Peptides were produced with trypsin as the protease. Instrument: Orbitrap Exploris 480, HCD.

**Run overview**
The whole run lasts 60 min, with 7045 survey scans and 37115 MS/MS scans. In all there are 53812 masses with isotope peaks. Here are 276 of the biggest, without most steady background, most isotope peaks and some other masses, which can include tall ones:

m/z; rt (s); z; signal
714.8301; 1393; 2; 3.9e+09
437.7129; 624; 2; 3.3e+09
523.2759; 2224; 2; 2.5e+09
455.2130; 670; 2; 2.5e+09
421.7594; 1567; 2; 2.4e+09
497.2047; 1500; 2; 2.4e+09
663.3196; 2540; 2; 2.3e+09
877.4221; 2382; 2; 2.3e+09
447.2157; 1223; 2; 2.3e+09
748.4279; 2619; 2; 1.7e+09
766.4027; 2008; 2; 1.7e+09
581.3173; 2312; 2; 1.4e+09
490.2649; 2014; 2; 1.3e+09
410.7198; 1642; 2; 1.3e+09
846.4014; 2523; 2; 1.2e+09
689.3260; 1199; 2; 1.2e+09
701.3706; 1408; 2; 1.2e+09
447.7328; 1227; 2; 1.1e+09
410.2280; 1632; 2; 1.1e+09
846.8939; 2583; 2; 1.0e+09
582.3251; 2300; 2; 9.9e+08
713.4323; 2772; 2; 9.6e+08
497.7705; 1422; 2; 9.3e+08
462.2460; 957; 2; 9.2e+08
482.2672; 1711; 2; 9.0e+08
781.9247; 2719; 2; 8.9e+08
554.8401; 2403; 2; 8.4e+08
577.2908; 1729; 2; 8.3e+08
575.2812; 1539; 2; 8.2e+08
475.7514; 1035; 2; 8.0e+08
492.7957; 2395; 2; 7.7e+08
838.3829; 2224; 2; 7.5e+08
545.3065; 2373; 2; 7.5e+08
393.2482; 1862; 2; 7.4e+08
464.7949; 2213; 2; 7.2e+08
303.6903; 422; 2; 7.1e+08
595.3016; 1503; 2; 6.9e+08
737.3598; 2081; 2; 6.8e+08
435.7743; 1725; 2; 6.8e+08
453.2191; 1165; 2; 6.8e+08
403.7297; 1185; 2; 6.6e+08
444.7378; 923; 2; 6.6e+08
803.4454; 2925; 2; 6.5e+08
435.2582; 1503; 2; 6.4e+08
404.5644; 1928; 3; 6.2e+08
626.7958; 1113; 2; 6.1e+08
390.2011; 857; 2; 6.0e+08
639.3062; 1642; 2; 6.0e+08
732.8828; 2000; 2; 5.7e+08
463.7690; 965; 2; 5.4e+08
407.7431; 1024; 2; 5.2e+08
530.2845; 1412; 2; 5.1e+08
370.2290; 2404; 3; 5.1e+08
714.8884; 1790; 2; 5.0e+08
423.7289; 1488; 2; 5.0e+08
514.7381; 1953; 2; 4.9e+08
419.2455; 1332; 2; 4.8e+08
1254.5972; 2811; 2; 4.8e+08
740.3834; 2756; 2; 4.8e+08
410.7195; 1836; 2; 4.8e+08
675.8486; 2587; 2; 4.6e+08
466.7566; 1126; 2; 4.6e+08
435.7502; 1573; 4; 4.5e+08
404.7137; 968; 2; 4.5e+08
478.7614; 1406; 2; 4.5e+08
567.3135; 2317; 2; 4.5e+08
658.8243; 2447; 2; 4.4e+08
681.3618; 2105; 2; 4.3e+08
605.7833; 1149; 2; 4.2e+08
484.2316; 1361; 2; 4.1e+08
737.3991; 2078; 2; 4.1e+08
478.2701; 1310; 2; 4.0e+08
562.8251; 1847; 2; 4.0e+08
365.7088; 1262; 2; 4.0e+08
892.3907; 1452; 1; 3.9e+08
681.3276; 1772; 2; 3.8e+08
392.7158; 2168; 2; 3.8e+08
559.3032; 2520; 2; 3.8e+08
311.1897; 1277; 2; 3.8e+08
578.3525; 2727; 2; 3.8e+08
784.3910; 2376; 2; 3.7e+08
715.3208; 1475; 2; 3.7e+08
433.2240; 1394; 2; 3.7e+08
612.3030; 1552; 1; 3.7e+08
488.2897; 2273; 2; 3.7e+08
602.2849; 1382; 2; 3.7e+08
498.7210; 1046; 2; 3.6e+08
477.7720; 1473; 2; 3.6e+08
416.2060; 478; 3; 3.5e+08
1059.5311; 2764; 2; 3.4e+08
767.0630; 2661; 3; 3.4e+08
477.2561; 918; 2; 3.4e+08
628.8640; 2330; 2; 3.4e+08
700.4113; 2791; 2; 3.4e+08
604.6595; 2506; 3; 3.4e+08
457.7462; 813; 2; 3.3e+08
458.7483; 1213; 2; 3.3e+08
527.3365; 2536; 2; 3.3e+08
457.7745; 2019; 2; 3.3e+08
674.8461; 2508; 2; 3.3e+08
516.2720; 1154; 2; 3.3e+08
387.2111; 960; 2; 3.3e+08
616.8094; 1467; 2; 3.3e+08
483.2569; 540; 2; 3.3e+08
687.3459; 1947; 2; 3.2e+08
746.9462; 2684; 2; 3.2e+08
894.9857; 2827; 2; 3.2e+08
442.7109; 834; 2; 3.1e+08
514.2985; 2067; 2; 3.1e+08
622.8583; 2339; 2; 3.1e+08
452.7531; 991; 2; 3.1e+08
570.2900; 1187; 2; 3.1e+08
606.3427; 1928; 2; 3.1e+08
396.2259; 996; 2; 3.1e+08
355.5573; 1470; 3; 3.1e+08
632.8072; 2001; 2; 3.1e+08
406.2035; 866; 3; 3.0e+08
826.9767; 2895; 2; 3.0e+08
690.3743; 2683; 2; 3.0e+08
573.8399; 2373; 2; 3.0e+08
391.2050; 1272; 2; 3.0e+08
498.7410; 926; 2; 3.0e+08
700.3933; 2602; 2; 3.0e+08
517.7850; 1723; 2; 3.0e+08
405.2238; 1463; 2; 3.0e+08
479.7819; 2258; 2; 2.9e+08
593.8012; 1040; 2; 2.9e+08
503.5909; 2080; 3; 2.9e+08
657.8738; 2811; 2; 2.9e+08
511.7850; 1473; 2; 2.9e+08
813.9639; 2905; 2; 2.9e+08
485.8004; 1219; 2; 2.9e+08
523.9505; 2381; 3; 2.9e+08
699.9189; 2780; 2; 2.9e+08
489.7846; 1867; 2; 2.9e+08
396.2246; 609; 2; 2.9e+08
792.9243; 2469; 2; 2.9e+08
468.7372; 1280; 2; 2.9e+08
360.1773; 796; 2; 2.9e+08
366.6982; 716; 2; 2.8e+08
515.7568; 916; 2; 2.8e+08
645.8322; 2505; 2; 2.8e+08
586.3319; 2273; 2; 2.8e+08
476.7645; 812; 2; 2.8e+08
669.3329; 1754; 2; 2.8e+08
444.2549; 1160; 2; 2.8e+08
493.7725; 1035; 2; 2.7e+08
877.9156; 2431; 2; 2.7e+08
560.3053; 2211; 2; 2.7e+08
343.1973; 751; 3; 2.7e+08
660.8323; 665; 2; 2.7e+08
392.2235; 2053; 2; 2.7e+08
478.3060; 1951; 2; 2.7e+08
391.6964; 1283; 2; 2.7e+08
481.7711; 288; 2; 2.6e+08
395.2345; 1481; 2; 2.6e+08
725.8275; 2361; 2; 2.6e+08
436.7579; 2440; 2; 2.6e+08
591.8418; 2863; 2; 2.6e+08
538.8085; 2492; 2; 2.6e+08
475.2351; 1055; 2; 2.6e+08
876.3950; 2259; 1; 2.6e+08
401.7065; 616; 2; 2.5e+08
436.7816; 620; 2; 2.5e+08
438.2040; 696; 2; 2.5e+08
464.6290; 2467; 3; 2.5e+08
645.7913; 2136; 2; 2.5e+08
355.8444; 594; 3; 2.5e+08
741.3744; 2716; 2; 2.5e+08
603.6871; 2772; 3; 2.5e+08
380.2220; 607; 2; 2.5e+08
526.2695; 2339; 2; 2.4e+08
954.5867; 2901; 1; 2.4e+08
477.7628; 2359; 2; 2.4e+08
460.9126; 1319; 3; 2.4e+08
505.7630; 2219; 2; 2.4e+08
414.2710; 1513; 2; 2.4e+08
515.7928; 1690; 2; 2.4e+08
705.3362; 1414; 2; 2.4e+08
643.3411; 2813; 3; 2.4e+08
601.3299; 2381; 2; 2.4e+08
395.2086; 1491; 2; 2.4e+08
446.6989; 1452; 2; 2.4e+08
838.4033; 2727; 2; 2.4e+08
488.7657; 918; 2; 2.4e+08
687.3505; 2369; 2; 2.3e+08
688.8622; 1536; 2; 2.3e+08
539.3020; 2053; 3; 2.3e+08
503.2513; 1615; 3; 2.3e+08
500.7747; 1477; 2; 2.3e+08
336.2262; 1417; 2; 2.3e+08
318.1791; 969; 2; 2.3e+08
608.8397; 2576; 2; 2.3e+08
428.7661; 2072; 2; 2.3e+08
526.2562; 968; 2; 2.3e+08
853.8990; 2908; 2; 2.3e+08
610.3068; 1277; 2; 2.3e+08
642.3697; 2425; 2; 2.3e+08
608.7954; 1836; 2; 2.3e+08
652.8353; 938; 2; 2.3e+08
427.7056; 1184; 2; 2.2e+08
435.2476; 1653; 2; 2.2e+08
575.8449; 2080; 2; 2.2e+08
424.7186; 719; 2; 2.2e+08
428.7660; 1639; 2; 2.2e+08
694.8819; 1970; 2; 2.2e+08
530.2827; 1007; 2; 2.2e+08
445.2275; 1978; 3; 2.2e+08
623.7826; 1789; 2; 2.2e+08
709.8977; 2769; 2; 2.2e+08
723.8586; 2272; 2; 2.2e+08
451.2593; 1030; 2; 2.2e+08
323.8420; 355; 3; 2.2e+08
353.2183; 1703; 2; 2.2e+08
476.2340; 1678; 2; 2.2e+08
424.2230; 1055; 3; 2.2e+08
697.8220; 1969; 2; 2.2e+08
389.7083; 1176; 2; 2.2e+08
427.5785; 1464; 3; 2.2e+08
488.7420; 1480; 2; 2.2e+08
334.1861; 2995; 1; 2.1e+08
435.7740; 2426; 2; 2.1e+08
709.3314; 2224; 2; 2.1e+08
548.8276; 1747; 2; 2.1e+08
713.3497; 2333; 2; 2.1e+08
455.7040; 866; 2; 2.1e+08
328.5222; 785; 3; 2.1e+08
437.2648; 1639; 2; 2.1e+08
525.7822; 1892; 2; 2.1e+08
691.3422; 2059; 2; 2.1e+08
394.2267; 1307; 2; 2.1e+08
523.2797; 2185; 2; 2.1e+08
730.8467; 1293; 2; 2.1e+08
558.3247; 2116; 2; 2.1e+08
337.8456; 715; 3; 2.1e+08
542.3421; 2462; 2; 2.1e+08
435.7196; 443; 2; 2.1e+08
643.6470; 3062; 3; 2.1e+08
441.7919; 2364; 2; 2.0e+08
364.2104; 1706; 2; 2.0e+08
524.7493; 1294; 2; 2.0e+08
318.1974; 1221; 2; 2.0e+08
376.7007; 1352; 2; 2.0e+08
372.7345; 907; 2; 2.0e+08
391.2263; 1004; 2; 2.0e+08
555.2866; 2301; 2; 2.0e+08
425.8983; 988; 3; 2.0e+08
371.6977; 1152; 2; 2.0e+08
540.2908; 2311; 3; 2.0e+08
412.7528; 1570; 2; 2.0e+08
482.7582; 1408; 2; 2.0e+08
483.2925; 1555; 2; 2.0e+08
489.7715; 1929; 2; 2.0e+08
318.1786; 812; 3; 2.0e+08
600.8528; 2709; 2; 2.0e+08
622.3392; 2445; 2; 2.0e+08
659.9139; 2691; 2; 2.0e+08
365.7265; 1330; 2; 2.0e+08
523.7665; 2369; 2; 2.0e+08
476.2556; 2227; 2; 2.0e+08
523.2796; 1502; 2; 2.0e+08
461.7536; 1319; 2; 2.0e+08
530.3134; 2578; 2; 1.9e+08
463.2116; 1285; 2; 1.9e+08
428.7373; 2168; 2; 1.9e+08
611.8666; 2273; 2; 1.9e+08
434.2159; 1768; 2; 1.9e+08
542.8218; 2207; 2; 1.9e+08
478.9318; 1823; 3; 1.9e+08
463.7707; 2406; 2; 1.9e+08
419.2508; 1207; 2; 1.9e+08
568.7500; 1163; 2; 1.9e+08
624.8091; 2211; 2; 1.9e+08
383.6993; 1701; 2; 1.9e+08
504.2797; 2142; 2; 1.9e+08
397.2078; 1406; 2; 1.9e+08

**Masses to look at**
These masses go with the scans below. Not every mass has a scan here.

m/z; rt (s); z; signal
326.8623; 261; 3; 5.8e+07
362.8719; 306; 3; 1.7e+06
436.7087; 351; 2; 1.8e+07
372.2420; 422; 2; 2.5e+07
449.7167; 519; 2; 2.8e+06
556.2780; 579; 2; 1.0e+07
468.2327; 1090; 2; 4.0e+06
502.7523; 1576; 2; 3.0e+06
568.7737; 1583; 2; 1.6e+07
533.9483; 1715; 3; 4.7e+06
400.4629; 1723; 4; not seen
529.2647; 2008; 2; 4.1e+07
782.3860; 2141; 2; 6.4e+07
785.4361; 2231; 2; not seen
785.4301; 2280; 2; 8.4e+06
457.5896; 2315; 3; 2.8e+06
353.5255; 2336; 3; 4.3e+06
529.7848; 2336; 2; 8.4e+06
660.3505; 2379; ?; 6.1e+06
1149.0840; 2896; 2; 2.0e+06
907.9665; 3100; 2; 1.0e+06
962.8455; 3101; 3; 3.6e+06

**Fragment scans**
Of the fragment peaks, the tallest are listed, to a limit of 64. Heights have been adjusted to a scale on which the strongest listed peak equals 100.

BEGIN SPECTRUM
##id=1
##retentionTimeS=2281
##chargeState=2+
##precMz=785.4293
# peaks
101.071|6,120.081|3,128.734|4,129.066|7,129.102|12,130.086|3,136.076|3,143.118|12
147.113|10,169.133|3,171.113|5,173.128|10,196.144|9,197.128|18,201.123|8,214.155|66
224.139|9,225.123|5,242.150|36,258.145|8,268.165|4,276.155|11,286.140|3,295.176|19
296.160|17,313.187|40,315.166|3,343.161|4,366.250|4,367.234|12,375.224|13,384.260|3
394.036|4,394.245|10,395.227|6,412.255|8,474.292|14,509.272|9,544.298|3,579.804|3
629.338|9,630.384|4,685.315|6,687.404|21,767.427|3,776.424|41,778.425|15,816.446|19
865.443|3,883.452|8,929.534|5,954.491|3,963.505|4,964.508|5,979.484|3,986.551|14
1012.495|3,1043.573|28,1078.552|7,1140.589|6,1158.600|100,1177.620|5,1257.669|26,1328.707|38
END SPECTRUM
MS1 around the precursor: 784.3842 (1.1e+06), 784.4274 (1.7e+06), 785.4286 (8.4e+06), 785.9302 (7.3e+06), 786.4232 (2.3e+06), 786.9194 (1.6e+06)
Peptide: QIAVN(+0.98)GGLEGGVVVEK, probability 0.99
Labelled peaks: 1158.600 [y12], 214.155 [a2], 776.424 [p-H2O 2+], 313.187 [b3], 1328.707 [y14], 242.150 [b2], 1043.573 [y11], 1257.669 [y13], 687.404 [y7], 816.446 [y8], 295.176 [b3-H2O], 296.160 [b3-NH3], 986.551 [y10], 474.292 [y4], 375.224 [y3], 143.118 [int. AV-CO], 129.102 [y1-H2O], 276.155 [y2], 394.245 [b4-H2O], 147.113 [y1], 509.272 [b5-H2O], 224.139 [b2-H2O], 629.338 [y13 2+], 258.145 [y2-H2O], 883.452 [b9], 412.255 [b4], 1078.552 [b12-H2O], 101.071 [a1], 1140.589 [y12-H2O], 395.227 [b4-NH3], 1177.620 [b13-H2O], 929.534 [y9], 225.123 [b2-NH3], 171.113 [int. AV], 630.384 [y6], 343.161 [int. AVN(+0.98)G], 130.086 [y1-NH3], 384.260 [a4], 979.484 [b11-H2O], 579.804 [y12 2+], 286.140 [int. AVN(+0.98)], 865.443 [b9-H2O]

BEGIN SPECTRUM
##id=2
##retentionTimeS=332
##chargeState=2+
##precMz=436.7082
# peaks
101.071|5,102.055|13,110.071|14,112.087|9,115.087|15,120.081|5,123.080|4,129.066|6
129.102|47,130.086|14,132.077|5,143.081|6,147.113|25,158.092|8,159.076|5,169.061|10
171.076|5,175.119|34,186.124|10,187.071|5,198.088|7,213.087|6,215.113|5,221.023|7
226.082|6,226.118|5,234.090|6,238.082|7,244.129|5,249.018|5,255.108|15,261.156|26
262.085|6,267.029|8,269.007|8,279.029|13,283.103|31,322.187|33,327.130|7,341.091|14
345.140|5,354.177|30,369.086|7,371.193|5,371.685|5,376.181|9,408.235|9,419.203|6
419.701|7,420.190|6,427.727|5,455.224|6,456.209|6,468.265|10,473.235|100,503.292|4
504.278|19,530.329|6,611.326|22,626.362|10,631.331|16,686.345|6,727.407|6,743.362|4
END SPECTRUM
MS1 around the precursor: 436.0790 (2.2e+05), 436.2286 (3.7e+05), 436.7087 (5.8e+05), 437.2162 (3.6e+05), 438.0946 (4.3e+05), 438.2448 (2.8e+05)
Peptide: EGGGVPDNK, probability 0.99
Labelled peaks: 473.235 [y4], 129.102 [y1-H2O], 283.103 [b4-H2O], 261.156 [y2], 147.113 [y1], 130.086 [y1-NH3], 102.055 [a1], 169.061 [b2-H2O], 376.181 [y3], 327.130 [int. PDN], 686.345 [y7], 226.082 [b3-H2O], 455.224 [y4-H2O], 456.209 [y4-NH3], 159.076 [a2], 244.129 [y2-NH3], 187.071 [b2], 743.362 [y8]

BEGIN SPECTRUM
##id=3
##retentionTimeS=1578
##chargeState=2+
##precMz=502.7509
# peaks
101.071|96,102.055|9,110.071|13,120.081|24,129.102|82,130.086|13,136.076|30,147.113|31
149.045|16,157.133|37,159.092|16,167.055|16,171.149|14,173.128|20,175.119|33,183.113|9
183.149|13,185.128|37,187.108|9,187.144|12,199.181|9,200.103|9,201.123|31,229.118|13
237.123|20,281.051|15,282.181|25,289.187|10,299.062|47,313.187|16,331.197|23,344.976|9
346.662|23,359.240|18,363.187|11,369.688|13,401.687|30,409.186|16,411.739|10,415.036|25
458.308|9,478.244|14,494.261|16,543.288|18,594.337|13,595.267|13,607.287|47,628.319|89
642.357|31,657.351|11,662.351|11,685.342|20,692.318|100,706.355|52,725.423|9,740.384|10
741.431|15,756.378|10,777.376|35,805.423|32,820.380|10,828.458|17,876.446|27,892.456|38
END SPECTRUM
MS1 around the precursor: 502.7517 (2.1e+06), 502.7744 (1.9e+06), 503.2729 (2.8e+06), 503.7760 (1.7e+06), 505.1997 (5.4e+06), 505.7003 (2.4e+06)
Peptide: LAQPWSM(+15.99)R, probability 0.99
Labelled peaks: 692.318 [y5], 101.071 [immonium Q], 628.319 [y5-CH4SO], 157.133 [a2], 185.128 [b2], 175.119 [y1], 401.687 [y6-H2O 2+], 346.662 [y5 2+], 409.186 [y3], 159.092 [immonium W], 313.187 [b3], 595.267 [y4], 820.380 [y6], 756.378 [y6-CH4SO]
Looks chimeric with: ISVVEVM(+15.99)GR (2+, m/z 503.27): 201.123 [b2], 478.244 [y4], 607.287 [y5], 706.355 [y6], 805.423 [y7], 892.456 [y8]

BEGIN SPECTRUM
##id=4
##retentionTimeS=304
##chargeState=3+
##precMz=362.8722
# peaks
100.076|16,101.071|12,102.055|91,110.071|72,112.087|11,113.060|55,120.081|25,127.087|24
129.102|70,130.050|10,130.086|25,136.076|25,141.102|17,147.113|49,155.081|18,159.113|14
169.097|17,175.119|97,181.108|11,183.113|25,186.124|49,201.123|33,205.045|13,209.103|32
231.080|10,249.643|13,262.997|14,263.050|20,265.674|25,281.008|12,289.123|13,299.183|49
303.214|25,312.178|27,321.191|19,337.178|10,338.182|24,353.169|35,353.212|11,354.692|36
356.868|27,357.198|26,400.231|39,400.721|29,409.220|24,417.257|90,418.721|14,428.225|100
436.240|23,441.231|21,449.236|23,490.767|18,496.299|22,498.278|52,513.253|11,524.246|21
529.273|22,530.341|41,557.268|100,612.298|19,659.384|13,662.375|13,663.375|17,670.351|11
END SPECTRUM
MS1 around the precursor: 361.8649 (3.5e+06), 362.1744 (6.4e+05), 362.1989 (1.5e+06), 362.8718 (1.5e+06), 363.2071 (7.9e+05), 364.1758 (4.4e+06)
Peptide: RAAEELNKR, probability 0.99
Labelled peaks: 557.268 [b5], 428.225 [b4], 175.119 [y1], 102.055 [immonium E], 417.257 [y3], 299.183 [b3], 530.341 [y4], 400.231 [y3-NH3], 356.868 [p-H2O 3+], 357.198 [p-NH3 3+], 265.674 [y4 2+], 303.214 [y2], 529.273 [a5], 321.191 [y5-H2O 2+], 659.384 [y5], 112.087 [immonium R-NH3], 670.351 [b6]

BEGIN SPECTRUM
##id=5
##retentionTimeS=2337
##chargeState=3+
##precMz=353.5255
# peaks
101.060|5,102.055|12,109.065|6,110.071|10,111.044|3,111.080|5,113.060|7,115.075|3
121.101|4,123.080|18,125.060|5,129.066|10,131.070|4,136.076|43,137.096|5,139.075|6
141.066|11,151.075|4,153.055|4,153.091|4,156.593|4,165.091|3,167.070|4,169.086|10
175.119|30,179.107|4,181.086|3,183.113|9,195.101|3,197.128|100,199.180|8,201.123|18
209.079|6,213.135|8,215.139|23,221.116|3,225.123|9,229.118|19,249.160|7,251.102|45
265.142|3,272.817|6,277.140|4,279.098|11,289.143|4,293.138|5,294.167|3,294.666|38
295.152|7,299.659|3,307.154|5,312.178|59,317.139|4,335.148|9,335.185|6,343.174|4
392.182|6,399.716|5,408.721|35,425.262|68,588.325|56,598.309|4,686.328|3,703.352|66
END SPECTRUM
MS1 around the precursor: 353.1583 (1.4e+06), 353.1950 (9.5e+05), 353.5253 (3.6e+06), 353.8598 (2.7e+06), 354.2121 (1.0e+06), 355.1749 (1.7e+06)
Peptide: ELLDYLHR, probability 0.99
Labelled peaks: 425.262 [y3], 703.352 [y5], 312.178 [y2], 588.325 [y4], 251.102 [int. DY-CO], 136.076 [immonium Y], 294.666 [y4 2+], 408.721 [y6 2+], 175.119 [y1], 215.139 [a2], 229.118 [int. LD], 201.123 [int. LD-CO], 102.055 [a1], 279.098 [int. DY], 110.071 [immonium H], 225.123 [b2-H2O], 213.135 [y3 2+], 295.152 [y2-NH3], 392.182 [int. LDY], 272.817 [y6 3+], 399.716 [y6-H2O 2+], 156.593 [y2 2+], 343.174 [y5-H2O 2+], 294.167 [y2-H2O], 686.328 [y5-NH3]

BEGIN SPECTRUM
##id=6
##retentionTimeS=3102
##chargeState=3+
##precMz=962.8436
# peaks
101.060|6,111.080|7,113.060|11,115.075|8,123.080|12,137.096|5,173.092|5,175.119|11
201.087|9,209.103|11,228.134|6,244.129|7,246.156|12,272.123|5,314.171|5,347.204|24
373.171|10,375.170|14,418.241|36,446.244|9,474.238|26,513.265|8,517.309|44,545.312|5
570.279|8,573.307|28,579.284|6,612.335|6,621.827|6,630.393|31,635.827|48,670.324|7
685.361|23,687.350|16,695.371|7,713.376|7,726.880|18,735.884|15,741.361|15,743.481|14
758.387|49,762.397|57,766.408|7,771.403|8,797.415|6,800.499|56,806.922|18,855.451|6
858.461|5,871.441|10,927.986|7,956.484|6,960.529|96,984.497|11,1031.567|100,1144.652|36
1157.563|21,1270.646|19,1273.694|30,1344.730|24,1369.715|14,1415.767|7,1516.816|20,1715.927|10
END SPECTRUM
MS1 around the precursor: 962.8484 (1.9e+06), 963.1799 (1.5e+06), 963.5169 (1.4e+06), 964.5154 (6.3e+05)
Peptide: AGVM(+15.99)VVNAPTSNIVTAAELAC(+57.02)GLIVATAR selected as M+1, probability 0.99
Labelled peaks: 1031.567 [y10], 960.529 [y9], 800.499 [y8], 758.387 [b8], 517.309 [y5], 418.241 [y4], 1144.652 [y11], 630.393 [y6], 1273.694 [y12], 573.307 [b6], 474.238 [b5], 1344.730 [y13], 347.204 [y3], 1157.563 [b12], 1516.816 [y15], 1270.646 [b13], 687.350 [b7], 741.361 [b8-NH3], 743.481 [y7], 1369.715 [b14], 375.170 [b4], 246.156 [y2], 175.119 [y1], 373.171 [int. TAAE], 201.087 [int. AE], 446.244 [a5], 513.265 [int. PTSNI], 670.324 [b7-NH3], 1415.767 [y14], 244.129 [int. TAA], 956.484 [b10], 612.335 [int. PTSNIV], 228.134 [b3], 173.092 [int. TA], 272.123 [int. AAE], 314.171 [int. AEL], 545.312 [a6]

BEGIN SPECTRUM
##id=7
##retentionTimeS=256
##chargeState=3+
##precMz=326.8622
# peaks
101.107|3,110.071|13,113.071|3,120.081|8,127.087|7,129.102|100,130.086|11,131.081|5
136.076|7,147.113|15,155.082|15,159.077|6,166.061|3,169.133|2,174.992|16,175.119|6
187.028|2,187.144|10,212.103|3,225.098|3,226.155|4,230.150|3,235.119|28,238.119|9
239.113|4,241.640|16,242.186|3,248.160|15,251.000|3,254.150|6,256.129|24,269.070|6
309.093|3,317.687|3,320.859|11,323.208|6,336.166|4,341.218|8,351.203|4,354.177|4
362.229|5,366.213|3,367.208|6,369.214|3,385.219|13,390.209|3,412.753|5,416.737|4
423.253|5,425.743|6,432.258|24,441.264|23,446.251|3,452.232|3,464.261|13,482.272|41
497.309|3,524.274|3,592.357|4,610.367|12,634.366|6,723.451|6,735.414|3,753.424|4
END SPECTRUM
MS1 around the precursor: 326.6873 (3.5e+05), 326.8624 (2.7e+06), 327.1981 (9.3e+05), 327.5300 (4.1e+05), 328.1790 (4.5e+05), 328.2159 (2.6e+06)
Peptide: PGTIKPHTK, probability 0.90
Labelled peaks: 129.102 [y1-H2O], 482.272 [y4], 235.119 [int. PH], 256.129 [b3], 432.258 [y8-H2O 2+], 441.264 [y8 2+], 241.640 [y4 2+], 248.160 [y2], 155.082 [b2], 147.113 [y1], 110.071 [immonium H], 464.261 [y4-H2O], 385.219 [y3], 610.367 [y5], 130.086 [y1-NH3], 320.859 [p-H2O 3+], 238.119 [b3-H2O], 341.218 [a4], 127.087 [a2], 367.208 [y3-H2O], 159.077 [int. GT], 723.451 [y6], 131.081 [int. GT-CO], 412.753 [y7 2+], 362.229 [y6 2+], 592.357 [y5-H2O], 239.113 [int. HT], 226.155 [int. KP], 336.166 [int. PHT], 351.203 [b4-H2O], 416.737 [b8 2+], 230.150 [y2-H2O], 242.186 [int. IK], 369.214 [b4], 366.213 [b7 2+], 101.107 [immonium K], 497.309 [b5]

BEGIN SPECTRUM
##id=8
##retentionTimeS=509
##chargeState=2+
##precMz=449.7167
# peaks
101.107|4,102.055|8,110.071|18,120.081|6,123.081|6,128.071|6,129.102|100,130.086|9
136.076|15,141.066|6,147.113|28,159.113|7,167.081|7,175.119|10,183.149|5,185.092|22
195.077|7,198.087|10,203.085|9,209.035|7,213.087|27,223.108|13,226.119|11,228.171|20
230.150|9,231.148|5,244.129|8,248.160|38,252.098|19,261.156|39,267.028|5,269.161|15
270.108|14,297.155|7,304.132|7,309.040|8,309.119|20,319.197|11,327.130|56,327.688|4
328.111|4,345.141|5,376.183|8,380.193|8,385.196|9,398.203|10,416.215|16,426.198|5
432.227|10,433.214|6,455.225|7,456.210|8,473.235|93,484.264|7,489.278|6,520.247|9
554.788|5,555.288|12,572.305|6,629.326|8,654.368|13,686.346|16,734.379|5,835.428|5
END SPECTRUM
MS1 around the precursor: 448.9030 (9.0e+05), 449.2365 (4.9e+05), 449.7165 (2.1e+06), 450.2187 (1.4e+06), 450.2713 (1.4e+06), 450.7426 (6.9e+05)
Against scan 2, this peptide measures about 26.02 Da heavier. The peaks in common include that scan's y1, y2, y3, y4 and y7. Moved by the same mass: scan 2's b2 to 213.087.
Peptide: (+26.02)-EGGGVPDNK, probability 0.85 or other, probability 0.15
Labelled peaks: 129.102 [y1-H2O], 473.235 [y4], 327.130 [b4], 261.156 [y2], 147.113 [y1], 213.087 [b2], 185.092 [a2], 309.119 [b4-H2O], 252.098 [b3-H2O], 686.346 [y7], 270.108 [b3], 398.203 [a5], 130.086 [y1-NH3], 102.055 [immonium E], 244.129 [y2-NH3], 376.183 [y3], 456.210 [y4-NH3], 629.326 [y6], 195.077 [b2-H2O], 455.225 [y4-H2O], 572.305 [y5], 128.071 [a1], 426.198 [b5], 101.107 [immonium K]

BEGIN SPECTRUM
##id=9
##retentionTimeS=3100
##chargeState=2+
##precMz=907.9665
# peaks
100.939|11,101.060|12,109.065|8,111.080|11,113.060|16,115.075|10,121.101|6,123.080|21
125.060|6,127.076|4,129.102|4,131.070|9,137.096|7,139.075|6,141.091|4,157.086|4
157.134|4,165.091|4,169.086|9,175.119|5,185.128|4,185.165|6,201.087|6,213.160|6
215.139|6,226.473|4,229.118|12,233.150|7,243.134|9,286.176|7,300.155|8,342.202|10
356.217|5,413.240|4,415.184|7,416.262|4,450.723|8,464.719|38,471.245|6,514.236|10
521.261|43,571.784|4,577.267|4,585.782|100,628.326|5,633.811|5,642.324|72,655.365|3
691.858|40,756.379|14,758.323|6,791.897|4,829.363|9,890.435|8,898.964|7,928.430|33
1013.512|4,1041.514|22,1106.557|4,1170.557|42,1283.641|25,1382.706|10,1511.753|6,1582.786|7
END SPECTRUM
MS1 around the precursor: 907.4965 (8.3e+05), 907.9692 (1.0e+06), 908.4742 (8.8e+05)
Peptide: RGDNAPM(+15.99)AVIELVEALT, probability 0.99
Labelled peaks: 585.782 [b11 2+], 642.324 [b12 2+], 521.261 [b10 2+], 1170.557 [b11], 691.858 [b13 2+], 464.719 [b9 2+], 928.430 [b9], 1283.641 [b12], 1041.514 [b10], 756.379 [b14 2+], 229.118 [int. VE], 1382.706 [b13], 514.236 [b5], 342.202 [int. VIE], 243.134 [int. IE], 829.363 [b8], 300.155 [int. VEA], 898.964 [p-H2O 2+], 286.176 [y3-H2O], 415.184 [b8 2+], 1582.786 [b15], 233.150 [y2], 1511.753 [b14], 215.139 [y2-H2O], 201.087 [int. EA], 213.160 [int. VI], 185.165 [int. VI-CO], 471.245 [int. ELVE], 758.323 [b7], 356.217 [int. IEL], 633.811 [b12-NH3 2+], 791.897 [b15 2+], 1106.557 [b11-CH4SO], 1013.512 [a10], 157.134 [int. AL-CO], 413.240 [int. AVIE], 185.128 [int. AL], 577.267 [b11-NH3 2+]

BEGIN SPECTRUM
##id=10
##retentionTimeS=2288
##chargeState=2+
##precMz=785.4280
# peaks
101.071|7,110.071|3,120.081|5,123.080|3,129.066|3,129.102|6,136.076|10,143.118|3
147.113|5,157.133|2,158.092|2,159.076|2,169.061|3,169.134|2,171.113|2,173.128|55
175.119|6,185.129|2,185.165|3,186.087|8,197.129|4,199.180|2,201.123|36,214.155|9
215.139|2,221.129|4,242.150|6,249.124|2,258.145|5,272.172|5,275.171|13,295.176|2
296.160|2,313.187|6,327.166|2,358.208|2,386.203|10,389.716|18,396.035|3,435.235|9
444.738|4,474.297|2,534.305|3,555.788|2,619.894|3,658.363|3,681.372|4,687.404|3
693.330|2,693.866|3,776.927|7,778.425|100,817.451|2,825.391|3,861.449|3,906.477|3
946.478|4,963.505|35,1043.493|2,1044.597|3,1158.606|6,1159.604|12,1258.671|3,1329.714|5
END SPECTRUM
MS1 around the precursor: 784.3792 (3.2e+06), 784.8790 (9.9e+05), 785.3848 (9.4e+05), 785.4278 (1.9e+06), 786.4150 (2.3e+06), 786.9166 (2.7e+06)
Peptide: QIAVN(+0.98)GGLEGGVVVEK, probability 0.35 or other, probability 0.65
Labelled peaks: 214.155 [a2], 101.071 [a1], 313.187 [b3], 242.150 [b2], 1158.606 [y12], 129.102 [y1-H2O], 258.145 [y2-H2O], 147.113 [y1], 687.404 [y7], 296.160 [b3-NH3], 295.176 [b3-H2O], 474.297 [y4]

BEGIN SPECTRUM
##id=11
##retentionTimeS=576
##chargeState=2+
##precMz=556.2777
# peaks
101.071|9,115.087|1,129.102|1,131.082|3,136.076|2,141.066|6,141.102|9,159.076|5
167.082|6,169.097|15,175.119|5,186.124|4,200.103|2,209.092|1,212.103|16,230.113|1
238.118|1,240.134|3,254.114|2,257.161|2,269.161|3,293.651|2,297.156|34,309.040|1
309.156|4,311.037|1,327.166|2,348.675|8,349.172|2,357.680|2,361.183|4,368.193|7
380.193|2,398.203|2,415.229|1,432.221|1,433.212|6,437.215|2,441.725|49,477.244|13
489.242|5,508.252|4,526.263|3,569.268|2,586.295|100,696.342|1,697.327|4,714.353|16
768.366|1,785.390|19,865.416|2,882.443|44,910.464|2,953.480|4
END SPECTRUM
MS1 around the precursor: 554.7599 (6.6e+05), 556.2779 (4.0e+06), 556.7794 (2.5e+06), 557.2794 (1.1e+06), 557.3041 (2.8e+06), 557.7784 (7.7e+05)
Peptide: ASAPAQPGAGER, probability 0.99
Labelled peaks: 586.295 [y6], 441.725 [y9 2+], 882.443 [y9], 297.156 [int. PAQ], 785.390 [y8], 212.103 [b3-H2O], 714.353 [y7], 169.097 [int. AP], 477.244 [y10 2+], 101.071 [immonium Q], 141.102 [int. AP-CO], 348.675 [y7-H2O 2+], 368.193 [int. APAQ], 433.212 [y9-NH3 2+], 141.066 [b2-H2O], 175.119 [y1], 159.076 [b2], 489.242 [y5], 361.183 [y3], 953.480 [y10], 309.156 [b4-H2O], 697.327 [y7-NH3], 508.252 [b6-H2O], 131.082 [a2], 240.134 [int. APA], 526.263 [b6], 357.680 [y7 2+], 327.166 [b4], 569.268 [y6-NH3], 200.103 [int. AQ], 380.193 [b5-H2O], 398.203 [b5], 293.651 [y6 2+], 865.416 [y9-NH3], 432.221 [y4], 768.366 [y8-NH3], 696.342 [y7-H2O], 230.113 [b3]

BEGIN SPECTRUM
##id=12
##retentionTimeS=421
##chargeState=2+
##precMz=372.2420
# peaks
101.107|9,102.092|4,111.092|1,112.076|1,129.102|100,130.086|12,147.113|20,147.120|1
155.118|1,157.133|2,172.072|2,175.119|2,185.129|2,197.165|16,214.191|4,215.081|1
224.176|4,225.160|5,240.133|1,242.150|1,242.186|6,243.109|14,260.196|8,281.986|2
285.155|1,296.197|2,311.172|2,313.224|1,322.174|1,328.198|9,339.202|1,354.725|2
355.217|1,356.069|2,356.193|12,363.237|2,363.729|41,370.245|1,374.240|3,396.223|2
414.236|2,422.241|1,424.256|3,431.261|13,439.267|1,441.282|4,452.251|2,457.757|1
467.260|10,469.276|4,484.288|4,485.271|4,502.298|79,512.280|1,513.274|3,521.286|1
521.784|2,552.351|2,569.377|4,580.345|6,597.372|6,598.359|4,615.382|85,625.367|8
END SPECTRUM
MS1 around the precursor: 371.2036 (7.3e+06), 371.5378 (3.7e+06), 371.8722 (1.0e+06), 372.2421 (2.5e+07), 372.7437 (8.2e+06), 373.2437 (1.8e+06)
Peptide: KLAGNLK, probability 0.99
Labelled peaks: 129.102 [y1-H2O], 615.382 [y6], 502.298 [y5], 363.729 [p-NH3 2+], 147.113 [y1], 243.109 [int. AGN], 431.261 [y4], 130.086 [y1-NH3], 356.193 [int. LAGN], 467.260 [b5-NH3], 101.107 [a1], 260.196 [y2], 597.372 [b6], 580.345 [b6-NH3], 242.186 [b2], 225.160 [b2-NH3], 224.176 [b2-H2O], 569.377 [a6], 598.359 [y6-NH3], 484.288 [b5], 485.271 [y5-NH3], 214.191 [a2], 374.240 [y3], 414.236 [y4-NH3], 172.072 [int. GN], 185.129 [int. LA], 157.133 [int. LA-CO], 363.237 [p-H2O 2+], 296.197 [b3-NH3], 285.155 [int. GNL], 370.245 [b4], 313.224 [b3], 242.150 [int. LAG]

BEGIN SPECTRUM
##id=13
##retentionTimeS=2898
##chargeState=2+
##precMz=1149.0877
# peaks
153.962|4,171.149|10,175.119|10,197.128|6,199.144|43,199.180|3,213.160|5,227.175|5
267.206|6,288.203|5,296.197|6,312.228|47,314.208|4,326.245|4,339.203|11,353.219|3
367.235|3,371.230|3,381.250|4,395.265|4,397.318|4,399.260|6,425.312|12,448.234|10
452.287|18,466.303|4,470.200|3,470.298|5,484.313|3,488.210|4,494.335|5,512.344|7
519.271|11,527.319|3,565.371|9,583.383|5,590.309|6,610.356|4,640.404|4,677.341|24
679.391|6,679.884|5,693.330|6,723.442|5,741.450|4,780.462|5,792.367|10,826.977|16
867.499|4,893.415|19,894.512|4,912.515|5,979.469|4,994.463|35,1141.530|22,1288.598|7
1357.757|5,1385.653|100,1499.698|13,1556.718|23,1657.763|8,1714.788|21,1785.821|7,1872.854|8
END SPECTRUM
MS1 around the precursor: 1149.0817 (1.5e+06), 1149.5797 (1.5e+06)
Peptide: VVILSAGTGNPFFTTDSAAC(+57.02)LR, probability 0.99
Labelled peaks: 1385.653 [y12], 312.228 [b3], 199.144 [b2], 994.463 [y9], 677.341 [y6], 1556.718 [y14], 1141.530 [y10], 1714.788 [y16], 893.415 [y8], 1499.698 [y13], 425.312 [b4], 519.271 [y4], 448.234 [y3], 792.367 [y7], 175.119 [y1], 171.149 [a2], 565.371 [b6-H2O], 1657.763 [y15], 1872.854 [y18], 1288.598 [y11], 512.344 [b5], 1785.821 [y17], 296.197 [int. ILS-H2O], 590.309 [y5], 693.330 [y12 2+], 780.462 [b9-H2O], 723.442 [b8-H2O], 494.335 [b5-H2O], 227.175 [int. IL], 912.515 [b10], 288.203 [y2], 583.383 [b6], 213.160 [int. VI], 397.318 [a4], 326.245 [int. VIL], 640.404 [b7], 894.512 [b10-H2O], 741.450 [b8], 314.208 [int. ILS], 199.180 [int. IL-CO]

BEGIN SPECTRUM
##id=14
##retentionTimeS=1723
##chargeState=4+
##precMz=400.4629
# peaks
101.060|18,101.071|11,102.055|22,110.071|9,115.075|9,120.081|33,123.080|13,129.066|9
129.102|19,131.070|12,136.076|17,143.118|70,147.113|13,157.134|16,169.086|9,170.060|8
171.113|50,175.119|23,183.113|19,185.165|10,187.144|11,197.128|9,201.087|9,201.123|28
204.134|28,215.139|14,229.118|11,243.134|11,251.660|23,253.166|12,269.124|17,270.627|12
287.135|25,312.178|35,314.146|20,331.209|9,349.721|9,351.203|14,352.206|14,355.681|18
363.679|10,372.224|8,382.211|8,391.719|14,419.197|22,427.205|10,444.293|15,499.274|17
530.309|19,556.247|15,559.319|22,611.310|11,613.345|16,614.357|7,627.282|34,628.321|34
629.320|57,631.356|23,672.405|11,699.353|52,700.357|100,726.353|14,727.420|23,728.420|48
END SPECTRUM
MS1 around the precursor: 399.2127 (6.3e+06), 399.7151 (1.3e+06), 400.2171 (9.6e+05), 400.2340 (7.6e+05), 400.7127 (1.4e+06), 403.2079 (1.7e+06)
Peptide: IRPYTLEVAEDHR, probability 0.99
Labelled peaks: 312.178 [y2], 627.282 [y5], 175.119 [y1], 631.356 [b5], 727.420 [b6-NH3], 419.197 [y7-H2O 2+], 102.055 [immonium E], 314.146 [y5 2+], 530.309 [b4], 136.076 [immonium Y], 613.345 [b5-H2O], 556.247 [y4], 726.353 [y6], 253.166 [b2-NH3], 427.205 [y3], 363.679 [y6 2+], 110.071 [immonium H]

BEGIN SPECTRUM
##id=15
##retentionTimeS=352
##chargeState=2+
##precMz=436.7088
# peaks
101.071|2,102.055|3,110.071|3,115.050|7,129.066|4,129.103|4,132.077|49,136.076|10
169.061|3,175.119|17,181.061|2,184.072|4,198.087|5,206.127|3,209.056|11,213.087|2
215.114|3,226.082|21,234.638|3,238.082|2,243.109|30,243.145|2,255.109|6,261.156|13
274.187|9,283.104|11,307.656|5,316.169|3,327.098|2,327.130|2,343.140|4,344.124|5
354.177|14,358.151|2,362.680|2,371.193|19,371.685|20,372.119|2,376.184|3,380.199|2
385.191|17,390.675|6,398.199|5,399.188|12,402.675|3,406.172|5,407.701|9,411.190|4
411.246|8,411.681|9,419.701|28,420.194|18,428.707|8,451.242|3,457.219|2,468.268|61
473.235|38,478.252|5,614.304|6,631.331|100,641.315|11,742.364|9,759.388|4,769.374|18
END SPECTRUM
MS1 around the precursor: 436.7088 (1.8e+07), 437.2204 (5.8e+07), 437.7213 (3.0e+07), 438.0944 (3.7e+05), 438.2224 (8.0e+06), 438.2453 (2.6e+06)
The same precursor as scan 2 and at about the same time. Recurring here: that scan's y2, y3 and y4.
Peptide: EGGGVPDNK, probability 0.90
Labelled peaks: 473.235 [y4], 226.082 [b3-H2O], 261.156 [y2], 283.104 [b4-H2O], 129.103 [y1-H2O], 169.061 [b2-H2O], 376.184 [y3], 102.055 [a1], 243.145 [y2-H2O]

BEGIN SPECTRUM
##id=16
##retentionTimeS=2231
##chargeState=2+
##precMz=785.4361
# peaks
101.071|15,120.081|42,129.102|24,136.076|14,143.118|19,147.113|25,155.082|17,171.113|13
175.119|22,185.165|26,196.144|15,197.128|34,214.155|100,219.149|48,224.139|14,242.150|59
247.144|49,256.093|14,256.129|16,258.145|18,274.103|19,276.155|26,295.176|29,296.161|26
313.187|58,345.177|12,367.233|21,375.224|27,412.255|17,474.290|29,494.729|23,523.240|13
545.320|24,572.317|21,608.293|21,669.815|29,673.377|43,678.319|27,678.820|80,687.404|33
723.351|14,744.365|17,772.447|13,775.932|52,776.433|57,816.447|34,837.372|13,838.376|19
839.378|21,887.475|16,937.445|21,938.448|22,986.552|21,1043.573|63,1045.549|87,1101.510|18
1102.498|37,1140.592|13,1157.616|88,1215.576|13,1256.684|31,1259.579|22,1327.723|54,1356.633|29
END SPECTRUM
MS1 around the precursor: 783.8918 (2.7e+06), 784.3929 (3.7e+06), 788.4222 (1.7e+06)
Peptide: QIAVNGGLEGGVVVEK selected as M+1, probability 0.99
Labelled peaks: 214.155 [a2], 1157.616 [y12], 1043.573 [y11], 242.150 [b2], 313.187 [b3], 776.433 [p-H2O 2+ isotope], 1327.723 [y14], 775.932 [p-H2O 2+], 816.447 [y8], 687.404 [y7], 1256.684 [y13], 474.290 [y4], 295.176 [b3-H2O], 375.224 [y3], 296.161 [b3-NH3], 276.155 [y2], 147.113 [y1], 129.102 [y1-H2O], 986.552 [y10], 143.118 [int. AV-CO], 258.145 [y2-H2O], 412.255 [b4], 101.071 [a1], 224.139 [b2-H2O], 171.113 [int. AV], 1140.592 [y12-NH3]

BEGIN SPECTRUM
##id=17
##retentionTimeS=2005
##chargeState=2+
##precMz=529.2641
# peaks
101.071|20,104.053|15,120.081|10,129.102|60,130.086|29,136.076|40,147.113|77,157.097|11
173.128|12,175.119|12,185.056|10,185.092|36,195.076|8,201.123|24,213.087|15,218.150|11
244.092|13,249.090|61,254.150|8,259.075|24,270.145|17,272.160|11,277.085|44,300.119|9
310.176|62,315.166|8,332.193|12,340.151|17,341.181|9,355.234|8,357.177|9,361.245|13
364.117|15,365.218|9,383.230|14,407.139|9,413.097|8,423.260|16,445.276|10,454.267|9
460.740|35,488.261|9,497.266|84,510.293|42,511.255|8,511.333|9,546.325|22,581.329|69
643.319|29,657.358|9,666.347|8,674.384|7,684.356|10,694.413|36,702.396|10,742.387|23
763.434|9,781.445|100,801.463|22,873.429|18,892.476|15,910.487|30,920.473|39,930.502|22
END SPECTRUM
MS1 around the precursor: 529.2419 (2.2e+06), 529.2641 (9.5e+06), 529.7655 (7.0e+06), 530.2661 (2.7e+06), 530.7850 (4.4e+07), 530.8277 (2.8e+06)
Peptide: M(+15.99)ESLASLYK, probability 0.99
Labelled peaks: 781.445 [y7], 497.266 [p-CH4SO 2+], 147.113 [y1], 581.329 [y5], 310.176 [y2], 249.090 [a2], 129.102 [y1-H2O], 277.085 [b2], 510.293 [y4], 136.076 [immonium Y], 694.413 [y6], 910.487 [y8], 130.086 [y1-NH3], 259.075 [b2-H2O], 201.123 [int. SL], 423.260 [y3], 104.053 [immonium M], 213.087 [b2-CH4SO], 364.117 [b3], 892.476 [y8-H2O], 173.128 [int. SL-CO], 272.160 [int. SLA], 684.356 [b7-CH4SO], 300.119 [b3-CH4SO], 763.434 [y7-H2O], 254.150 [int. SLA-H2O]

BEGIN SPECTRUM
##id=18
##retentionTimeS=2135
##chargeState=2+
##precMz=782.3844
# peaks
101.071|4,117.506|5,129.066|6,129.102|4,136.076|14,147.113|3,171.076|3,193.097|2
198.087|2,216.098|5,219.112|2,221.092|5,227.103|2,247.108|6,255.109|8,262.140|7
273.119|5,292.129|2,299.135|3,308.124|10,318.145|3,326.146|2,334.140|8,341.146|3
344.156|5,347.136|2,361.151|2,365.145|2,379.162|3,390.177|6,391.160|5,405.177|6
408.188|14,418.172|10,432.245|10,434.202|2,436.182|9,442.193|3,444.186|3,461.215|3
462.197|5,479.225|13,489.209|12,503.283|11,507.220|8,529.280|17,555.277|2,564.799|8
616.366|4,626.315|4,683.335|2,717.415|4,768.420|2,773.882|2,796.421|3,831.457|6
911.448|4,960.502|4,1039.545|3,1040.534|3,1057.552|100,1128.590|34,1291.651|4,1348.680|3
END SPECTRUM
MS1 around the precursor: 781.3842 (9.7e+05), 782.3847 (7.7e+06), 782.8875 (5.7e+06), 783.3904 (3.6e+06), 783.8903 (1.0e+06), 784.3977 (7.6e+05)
Peptide: GASGYAPENTLAGIDK, probability 0.99
Labelled peaks: 1057.552 [y10], 1128.590 [y11], 529.280 [y10 2+], 408.188 [a5], 136.076 [immonium Y], 479.225 [a6], 489.209 [b6-H2O], 503.283 [y5], 418.172 [b5-H2O], 308.124 [int. SGY], 432.245 [y4], 436.182 [b5], 255.109 [b4-H2O], 507.220 [b6], 564.799 [y11 2+], 262.140 [y2], 831.457 [y8], 129.066 [b2], 273.119 [b4], 221.092 [int. GY], 216.098 [b3], 616.366 [y6], 1291.651 [y12], 960.502 [y9], 129.102 [y1-H2O], 626.315 [int. PENTLA], 101.071 [a2], 717.415 [y7], 379.162 [int. ASGY], 1348.680 [y13], 1039.545 [y10-H2O], 147.113 [y1], 1040.534 [y10-NH3], 341.146 [int. PEN], 442.193 [int. PENT], 193.097 [int. GY-CO], 292.129 [int. GYA], 555.277 [int. PENTL], 227.103 [int. PE], 198.087 [b3-H2O]

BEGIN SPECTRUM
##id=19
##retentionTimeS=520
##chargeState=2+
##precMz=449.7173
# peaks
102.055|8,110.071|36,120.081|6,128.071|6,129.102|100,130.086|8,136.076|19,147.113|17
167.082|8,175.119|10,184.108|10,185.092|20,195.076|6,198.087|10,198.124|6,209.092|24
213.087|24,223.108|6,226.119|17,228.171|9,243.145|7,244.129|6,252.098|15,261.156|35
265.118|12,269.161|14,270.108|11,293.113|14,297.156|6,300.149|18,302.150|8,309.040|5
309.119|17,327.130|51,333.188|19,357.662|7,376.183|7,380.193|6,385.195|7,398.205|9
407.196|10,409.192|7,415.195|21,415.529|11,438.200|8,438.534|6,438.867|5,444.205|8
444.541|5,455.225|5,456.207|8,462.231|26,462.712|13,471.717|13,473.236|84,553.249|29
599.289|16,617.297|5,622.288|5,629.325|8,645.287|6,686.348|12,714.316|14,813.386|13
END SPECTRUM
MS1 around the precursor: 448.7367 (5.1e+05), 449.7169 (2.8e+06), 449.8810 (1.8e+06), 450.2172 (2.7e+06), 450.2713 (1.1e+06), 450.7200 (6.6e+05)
The same precursor as scan 8 and at about the same time. Shared peaks include scan 8's b3, b4, y1, y2, y3, y4, y6 and y7.
Peptide: (+26.02)-EGGGVPDNK, probability 0.85 or other, probability 0.15
Labelled peaks: 129.102 [y1-H2O], 473.236 [y4], 327.130 [b4], 261.156 [y2], 213.087 [b2], 185.092 [a2], 309.119 [b4-H2O], 147.113 [y1], 252.098 [b3-H2O], 686.348 [y7], 270.108 [b3], 456.207 [y4-NH3], 102.055 [immonium E], 629.325 [y6], 130.086 [y1-NH3], 243.145 [y2-H2O], 376.183 [y3], 244.129 [y2-NH3], 128.071 [a1], 195.076 [b2-H2O], 455.225 [y4-H2O]

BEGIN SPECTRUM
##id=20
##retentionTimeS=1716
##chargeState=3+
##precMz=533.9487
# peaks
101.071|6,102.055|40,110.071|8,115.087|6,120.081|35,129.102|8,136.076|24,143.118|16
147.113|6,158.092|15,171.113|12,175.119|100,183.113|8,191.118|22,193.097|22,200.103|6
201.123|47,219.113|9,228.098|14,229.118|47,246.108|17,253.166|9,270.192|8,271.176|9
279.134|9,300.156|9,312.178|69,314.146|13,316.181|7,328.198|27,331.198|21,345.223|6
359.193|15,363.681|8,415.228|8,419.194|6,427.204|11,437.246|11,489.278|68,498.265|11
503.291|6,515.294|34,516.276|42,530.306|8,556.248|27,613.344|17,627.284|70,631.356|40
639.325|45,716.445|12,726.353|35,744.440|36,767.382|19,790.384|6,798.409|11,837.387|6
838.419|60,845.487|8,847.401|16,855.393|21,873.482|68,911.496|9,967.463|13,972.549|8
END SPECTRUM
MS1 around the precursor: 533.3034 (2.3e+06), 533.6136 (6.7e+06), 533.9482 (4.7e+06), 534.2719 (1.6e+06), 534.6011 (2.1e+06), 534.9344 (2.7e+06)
Peptide: IRPYTLEVAEDHR selected as M+1, probability 0.99
Labelled peaks: 175.119 [y1], 627.284 [y5], 312.178 [y2], 873.482 [b7], 229.118 [int. EV], 201.123 [int. EV-CO], 631.356 [b5], 102.055 [immonium E], 744.440 [b6], 726.353 [y6], 556.248 [y4], 136.076 [immonium Y], 855.393 [y7], 613.344 [b5-H2O], 143.118 [int. VA-CO], 158.092 [y1-NH3], 314.146 [y5 2+], 716.445 [a6], 171.113 [int. VA], 427.204 [y3], 437.246 [b7 2+], 253.166 [b2-NH3], 300.156 [int. EVA], 530.306 [b4], 972.549 [b8], 110.071 [immonium H], 363.681 [y6 2+], 845.487 [a7], 270.192 [b2], 316.181 [b5 2+], 419.194 [y7-H2O 2+], 837.387 [y7-H2O]

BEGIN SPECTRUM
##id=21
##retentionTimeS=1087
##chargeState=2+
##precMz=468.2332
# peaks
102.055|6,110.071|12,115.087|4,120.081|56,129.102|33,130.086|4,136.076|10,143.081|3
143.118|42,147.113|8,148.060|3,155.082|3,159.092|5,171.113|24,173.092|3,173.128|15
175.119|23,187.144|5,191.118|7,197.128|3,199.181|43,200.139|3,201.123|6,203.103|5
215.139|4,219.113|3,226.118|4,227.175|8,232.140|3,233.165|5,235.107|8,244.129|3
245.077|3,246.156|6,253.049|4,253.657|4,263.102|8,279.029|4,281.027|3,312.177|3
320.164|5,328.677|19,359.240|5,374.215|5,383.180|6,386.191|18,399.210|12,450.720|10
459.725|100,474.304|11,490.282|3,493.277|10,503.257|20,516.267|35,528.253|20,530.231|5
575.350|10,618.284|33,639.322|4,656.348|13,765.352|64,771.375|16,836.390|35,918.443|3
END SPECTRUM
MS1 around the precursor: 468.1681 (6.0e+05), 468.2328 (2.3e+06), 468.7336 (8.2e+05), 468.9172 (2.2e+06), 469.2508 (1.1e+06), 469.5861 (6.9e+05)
Peptide: VAFDEQAR, probability 0.99
Labelled peaks: 765.352 [y6], 120.081 [immonium F], 143.118 [a2], 836.390 [y7], 618.284 [y5], 171.113 [b2], 175.119 [y1], 503.257 [y4], 235.107 [int. FD-CO], 263.102 [int. FD], 191.118 [int. AF-CO], 102.055 [immonium E], 246.156 [y2], 383.180 [y6 2+], 374.215 [y3], 219.113 [int. AF], 245.077 [int. DE]

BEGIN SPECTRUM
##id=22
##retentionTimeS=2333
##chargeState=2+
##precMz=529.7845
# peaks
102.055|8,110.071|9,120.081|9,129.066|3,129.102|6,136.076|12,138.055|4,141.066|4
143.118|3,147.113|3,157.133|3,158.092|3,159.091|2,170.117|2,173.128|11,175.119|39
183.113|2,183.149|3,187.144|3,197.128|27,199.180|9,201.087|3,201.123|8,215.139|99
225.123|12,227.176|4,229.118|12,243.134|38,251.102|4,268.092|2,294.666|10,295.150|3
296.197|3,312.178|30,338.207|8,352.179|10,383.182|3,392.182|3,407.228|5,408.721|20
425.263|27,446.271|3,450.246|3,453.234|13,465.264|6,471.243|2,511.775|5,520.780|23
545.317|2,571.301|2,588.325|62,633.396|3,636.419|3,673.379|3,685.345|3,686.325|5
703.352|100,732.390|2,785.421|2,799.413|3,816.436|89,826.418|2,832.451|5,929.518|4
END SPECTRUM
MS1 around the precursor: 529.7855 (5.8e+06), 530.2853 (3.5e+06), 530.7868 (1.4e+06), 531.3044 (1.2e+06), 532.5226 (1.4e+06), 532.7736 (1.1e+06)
The same neutral mass as scan 5, in a different charge state and at about the same time. Recurring here: that scan's y1, y2, y3, y4, y4 2+, y5 and y6 2+.
Peptide: ELLDYLHR, probability 0.99
Labelled peaks: 703.352 [y5], 215.139 [a2], 816.436 [y6], 588.325 [y4], 175.119 [y1], 243.134 [b2], 312.178 [y2], 425.263 [y3], 520.780 [p-H2O 2+], 408.721 [y6 2+], 453.234 [b4-H2O], 225.123 [b2-H2O], 136.076 [immonium Y], 229.118 [int. LD], 352.179 [y5 2+], 294.666 [y4 2+], 199.180 [int. LL-CO], 110.071 [immonium H], 102.055 [a1], 338.207 [b3-H2O], 201.123 [int. LD-CO], 465.264 [y7 2+], 686.325 [y5-NH3], 227.176 [int. LL], 929.518 [y7], 295.150 [y2-NH3], 799.413 [y6-NH3], 158.092 [y1-NH3], 392.182 [int. LDY], 685.345 [y5-H2O], 571.301 [y4-NH3], 471.243 [b4]

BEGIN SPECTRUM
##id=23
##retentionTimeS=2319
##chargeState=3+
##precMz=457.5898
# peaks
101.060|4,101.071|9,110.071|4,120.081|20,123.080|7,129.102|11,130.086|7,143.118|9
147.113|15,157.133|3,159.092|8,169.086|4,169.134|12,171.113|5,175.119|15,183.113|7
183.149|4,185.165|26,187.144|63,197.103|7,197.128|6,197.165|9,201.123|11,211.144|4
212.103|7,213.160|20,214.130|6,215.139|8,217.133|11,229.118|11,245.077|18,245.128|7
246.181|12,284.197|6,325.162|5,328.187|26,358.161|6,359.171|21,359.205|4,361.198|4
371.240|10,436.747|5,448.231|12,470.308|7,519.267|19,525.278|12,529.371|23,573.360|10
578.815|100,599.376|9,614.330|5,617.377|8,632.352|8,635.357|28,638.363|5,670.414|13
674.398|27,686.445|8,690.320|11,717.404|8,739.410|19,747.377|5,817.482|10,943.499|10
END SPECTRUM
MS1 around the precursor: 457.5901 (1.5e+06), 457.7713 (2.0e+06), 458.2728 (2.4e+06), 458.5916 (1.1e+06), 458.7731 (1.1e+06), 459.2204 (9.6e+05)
Peptide: TLGRPVDIASWR, probability 0.99
Labelled peaks: 578.815 [y10 2+], 187.144 [a2], 635.357 [y11 2+], 328.187 [int. VDI], 739.410 [b7], 519.267 [y4], 175.119 [y1], 448.231 [y3], 943.499 [y8], 632.352 [y5], 215.139 [b2], 159.092 [immonium W], 197.128 [b2-H2O], 747.377 [y6], 361.198 [y2]

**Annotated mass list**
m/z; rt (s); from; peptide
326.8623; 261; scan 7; PGTIKPHTK
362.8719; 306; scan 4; RAAEELNKR
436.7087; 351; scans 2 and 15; EGGGVPDNK
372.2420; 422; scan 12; KLAGNLK
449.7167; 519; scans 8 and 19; (+26.02)-EGGGVPDNK
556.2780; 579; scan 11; ASAPAQPGAGER
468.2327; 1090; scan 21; VAFDEQAR
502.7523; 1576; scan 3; LAQPWSM(+15.99)R
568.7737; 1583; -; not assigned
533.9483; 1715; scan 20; IRPYTLEVAEDHR selected as M+1
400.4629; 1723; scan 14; IRPYTLEVAEDHR
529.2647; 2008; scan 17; M(+15.99)ESLASLYK
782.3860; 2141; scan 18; GASGYAPENTLAGIDK
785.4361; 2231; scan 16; QIAVNGGLEGGVVVEK selected as M+1
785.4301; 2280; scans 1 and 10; QIAVN(+0.98)GGLEGGVVVEK
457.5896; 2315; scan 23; TLGRPVDIASWR
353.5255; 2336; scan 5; ELLDYLHR
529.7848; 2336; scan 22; ELLDYLHR
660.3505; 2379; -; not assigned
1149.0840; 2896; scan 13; VVILSAGTGNPFFTTDSAAC(+57.02)LR
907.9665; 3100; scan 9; RGDNAPM(+15.99)AVIELVEALT
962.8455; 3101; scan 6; AGVM(+15.99)VVNAPTSNIVTAAELAC(+57.02)GLIVATAR selected as M+1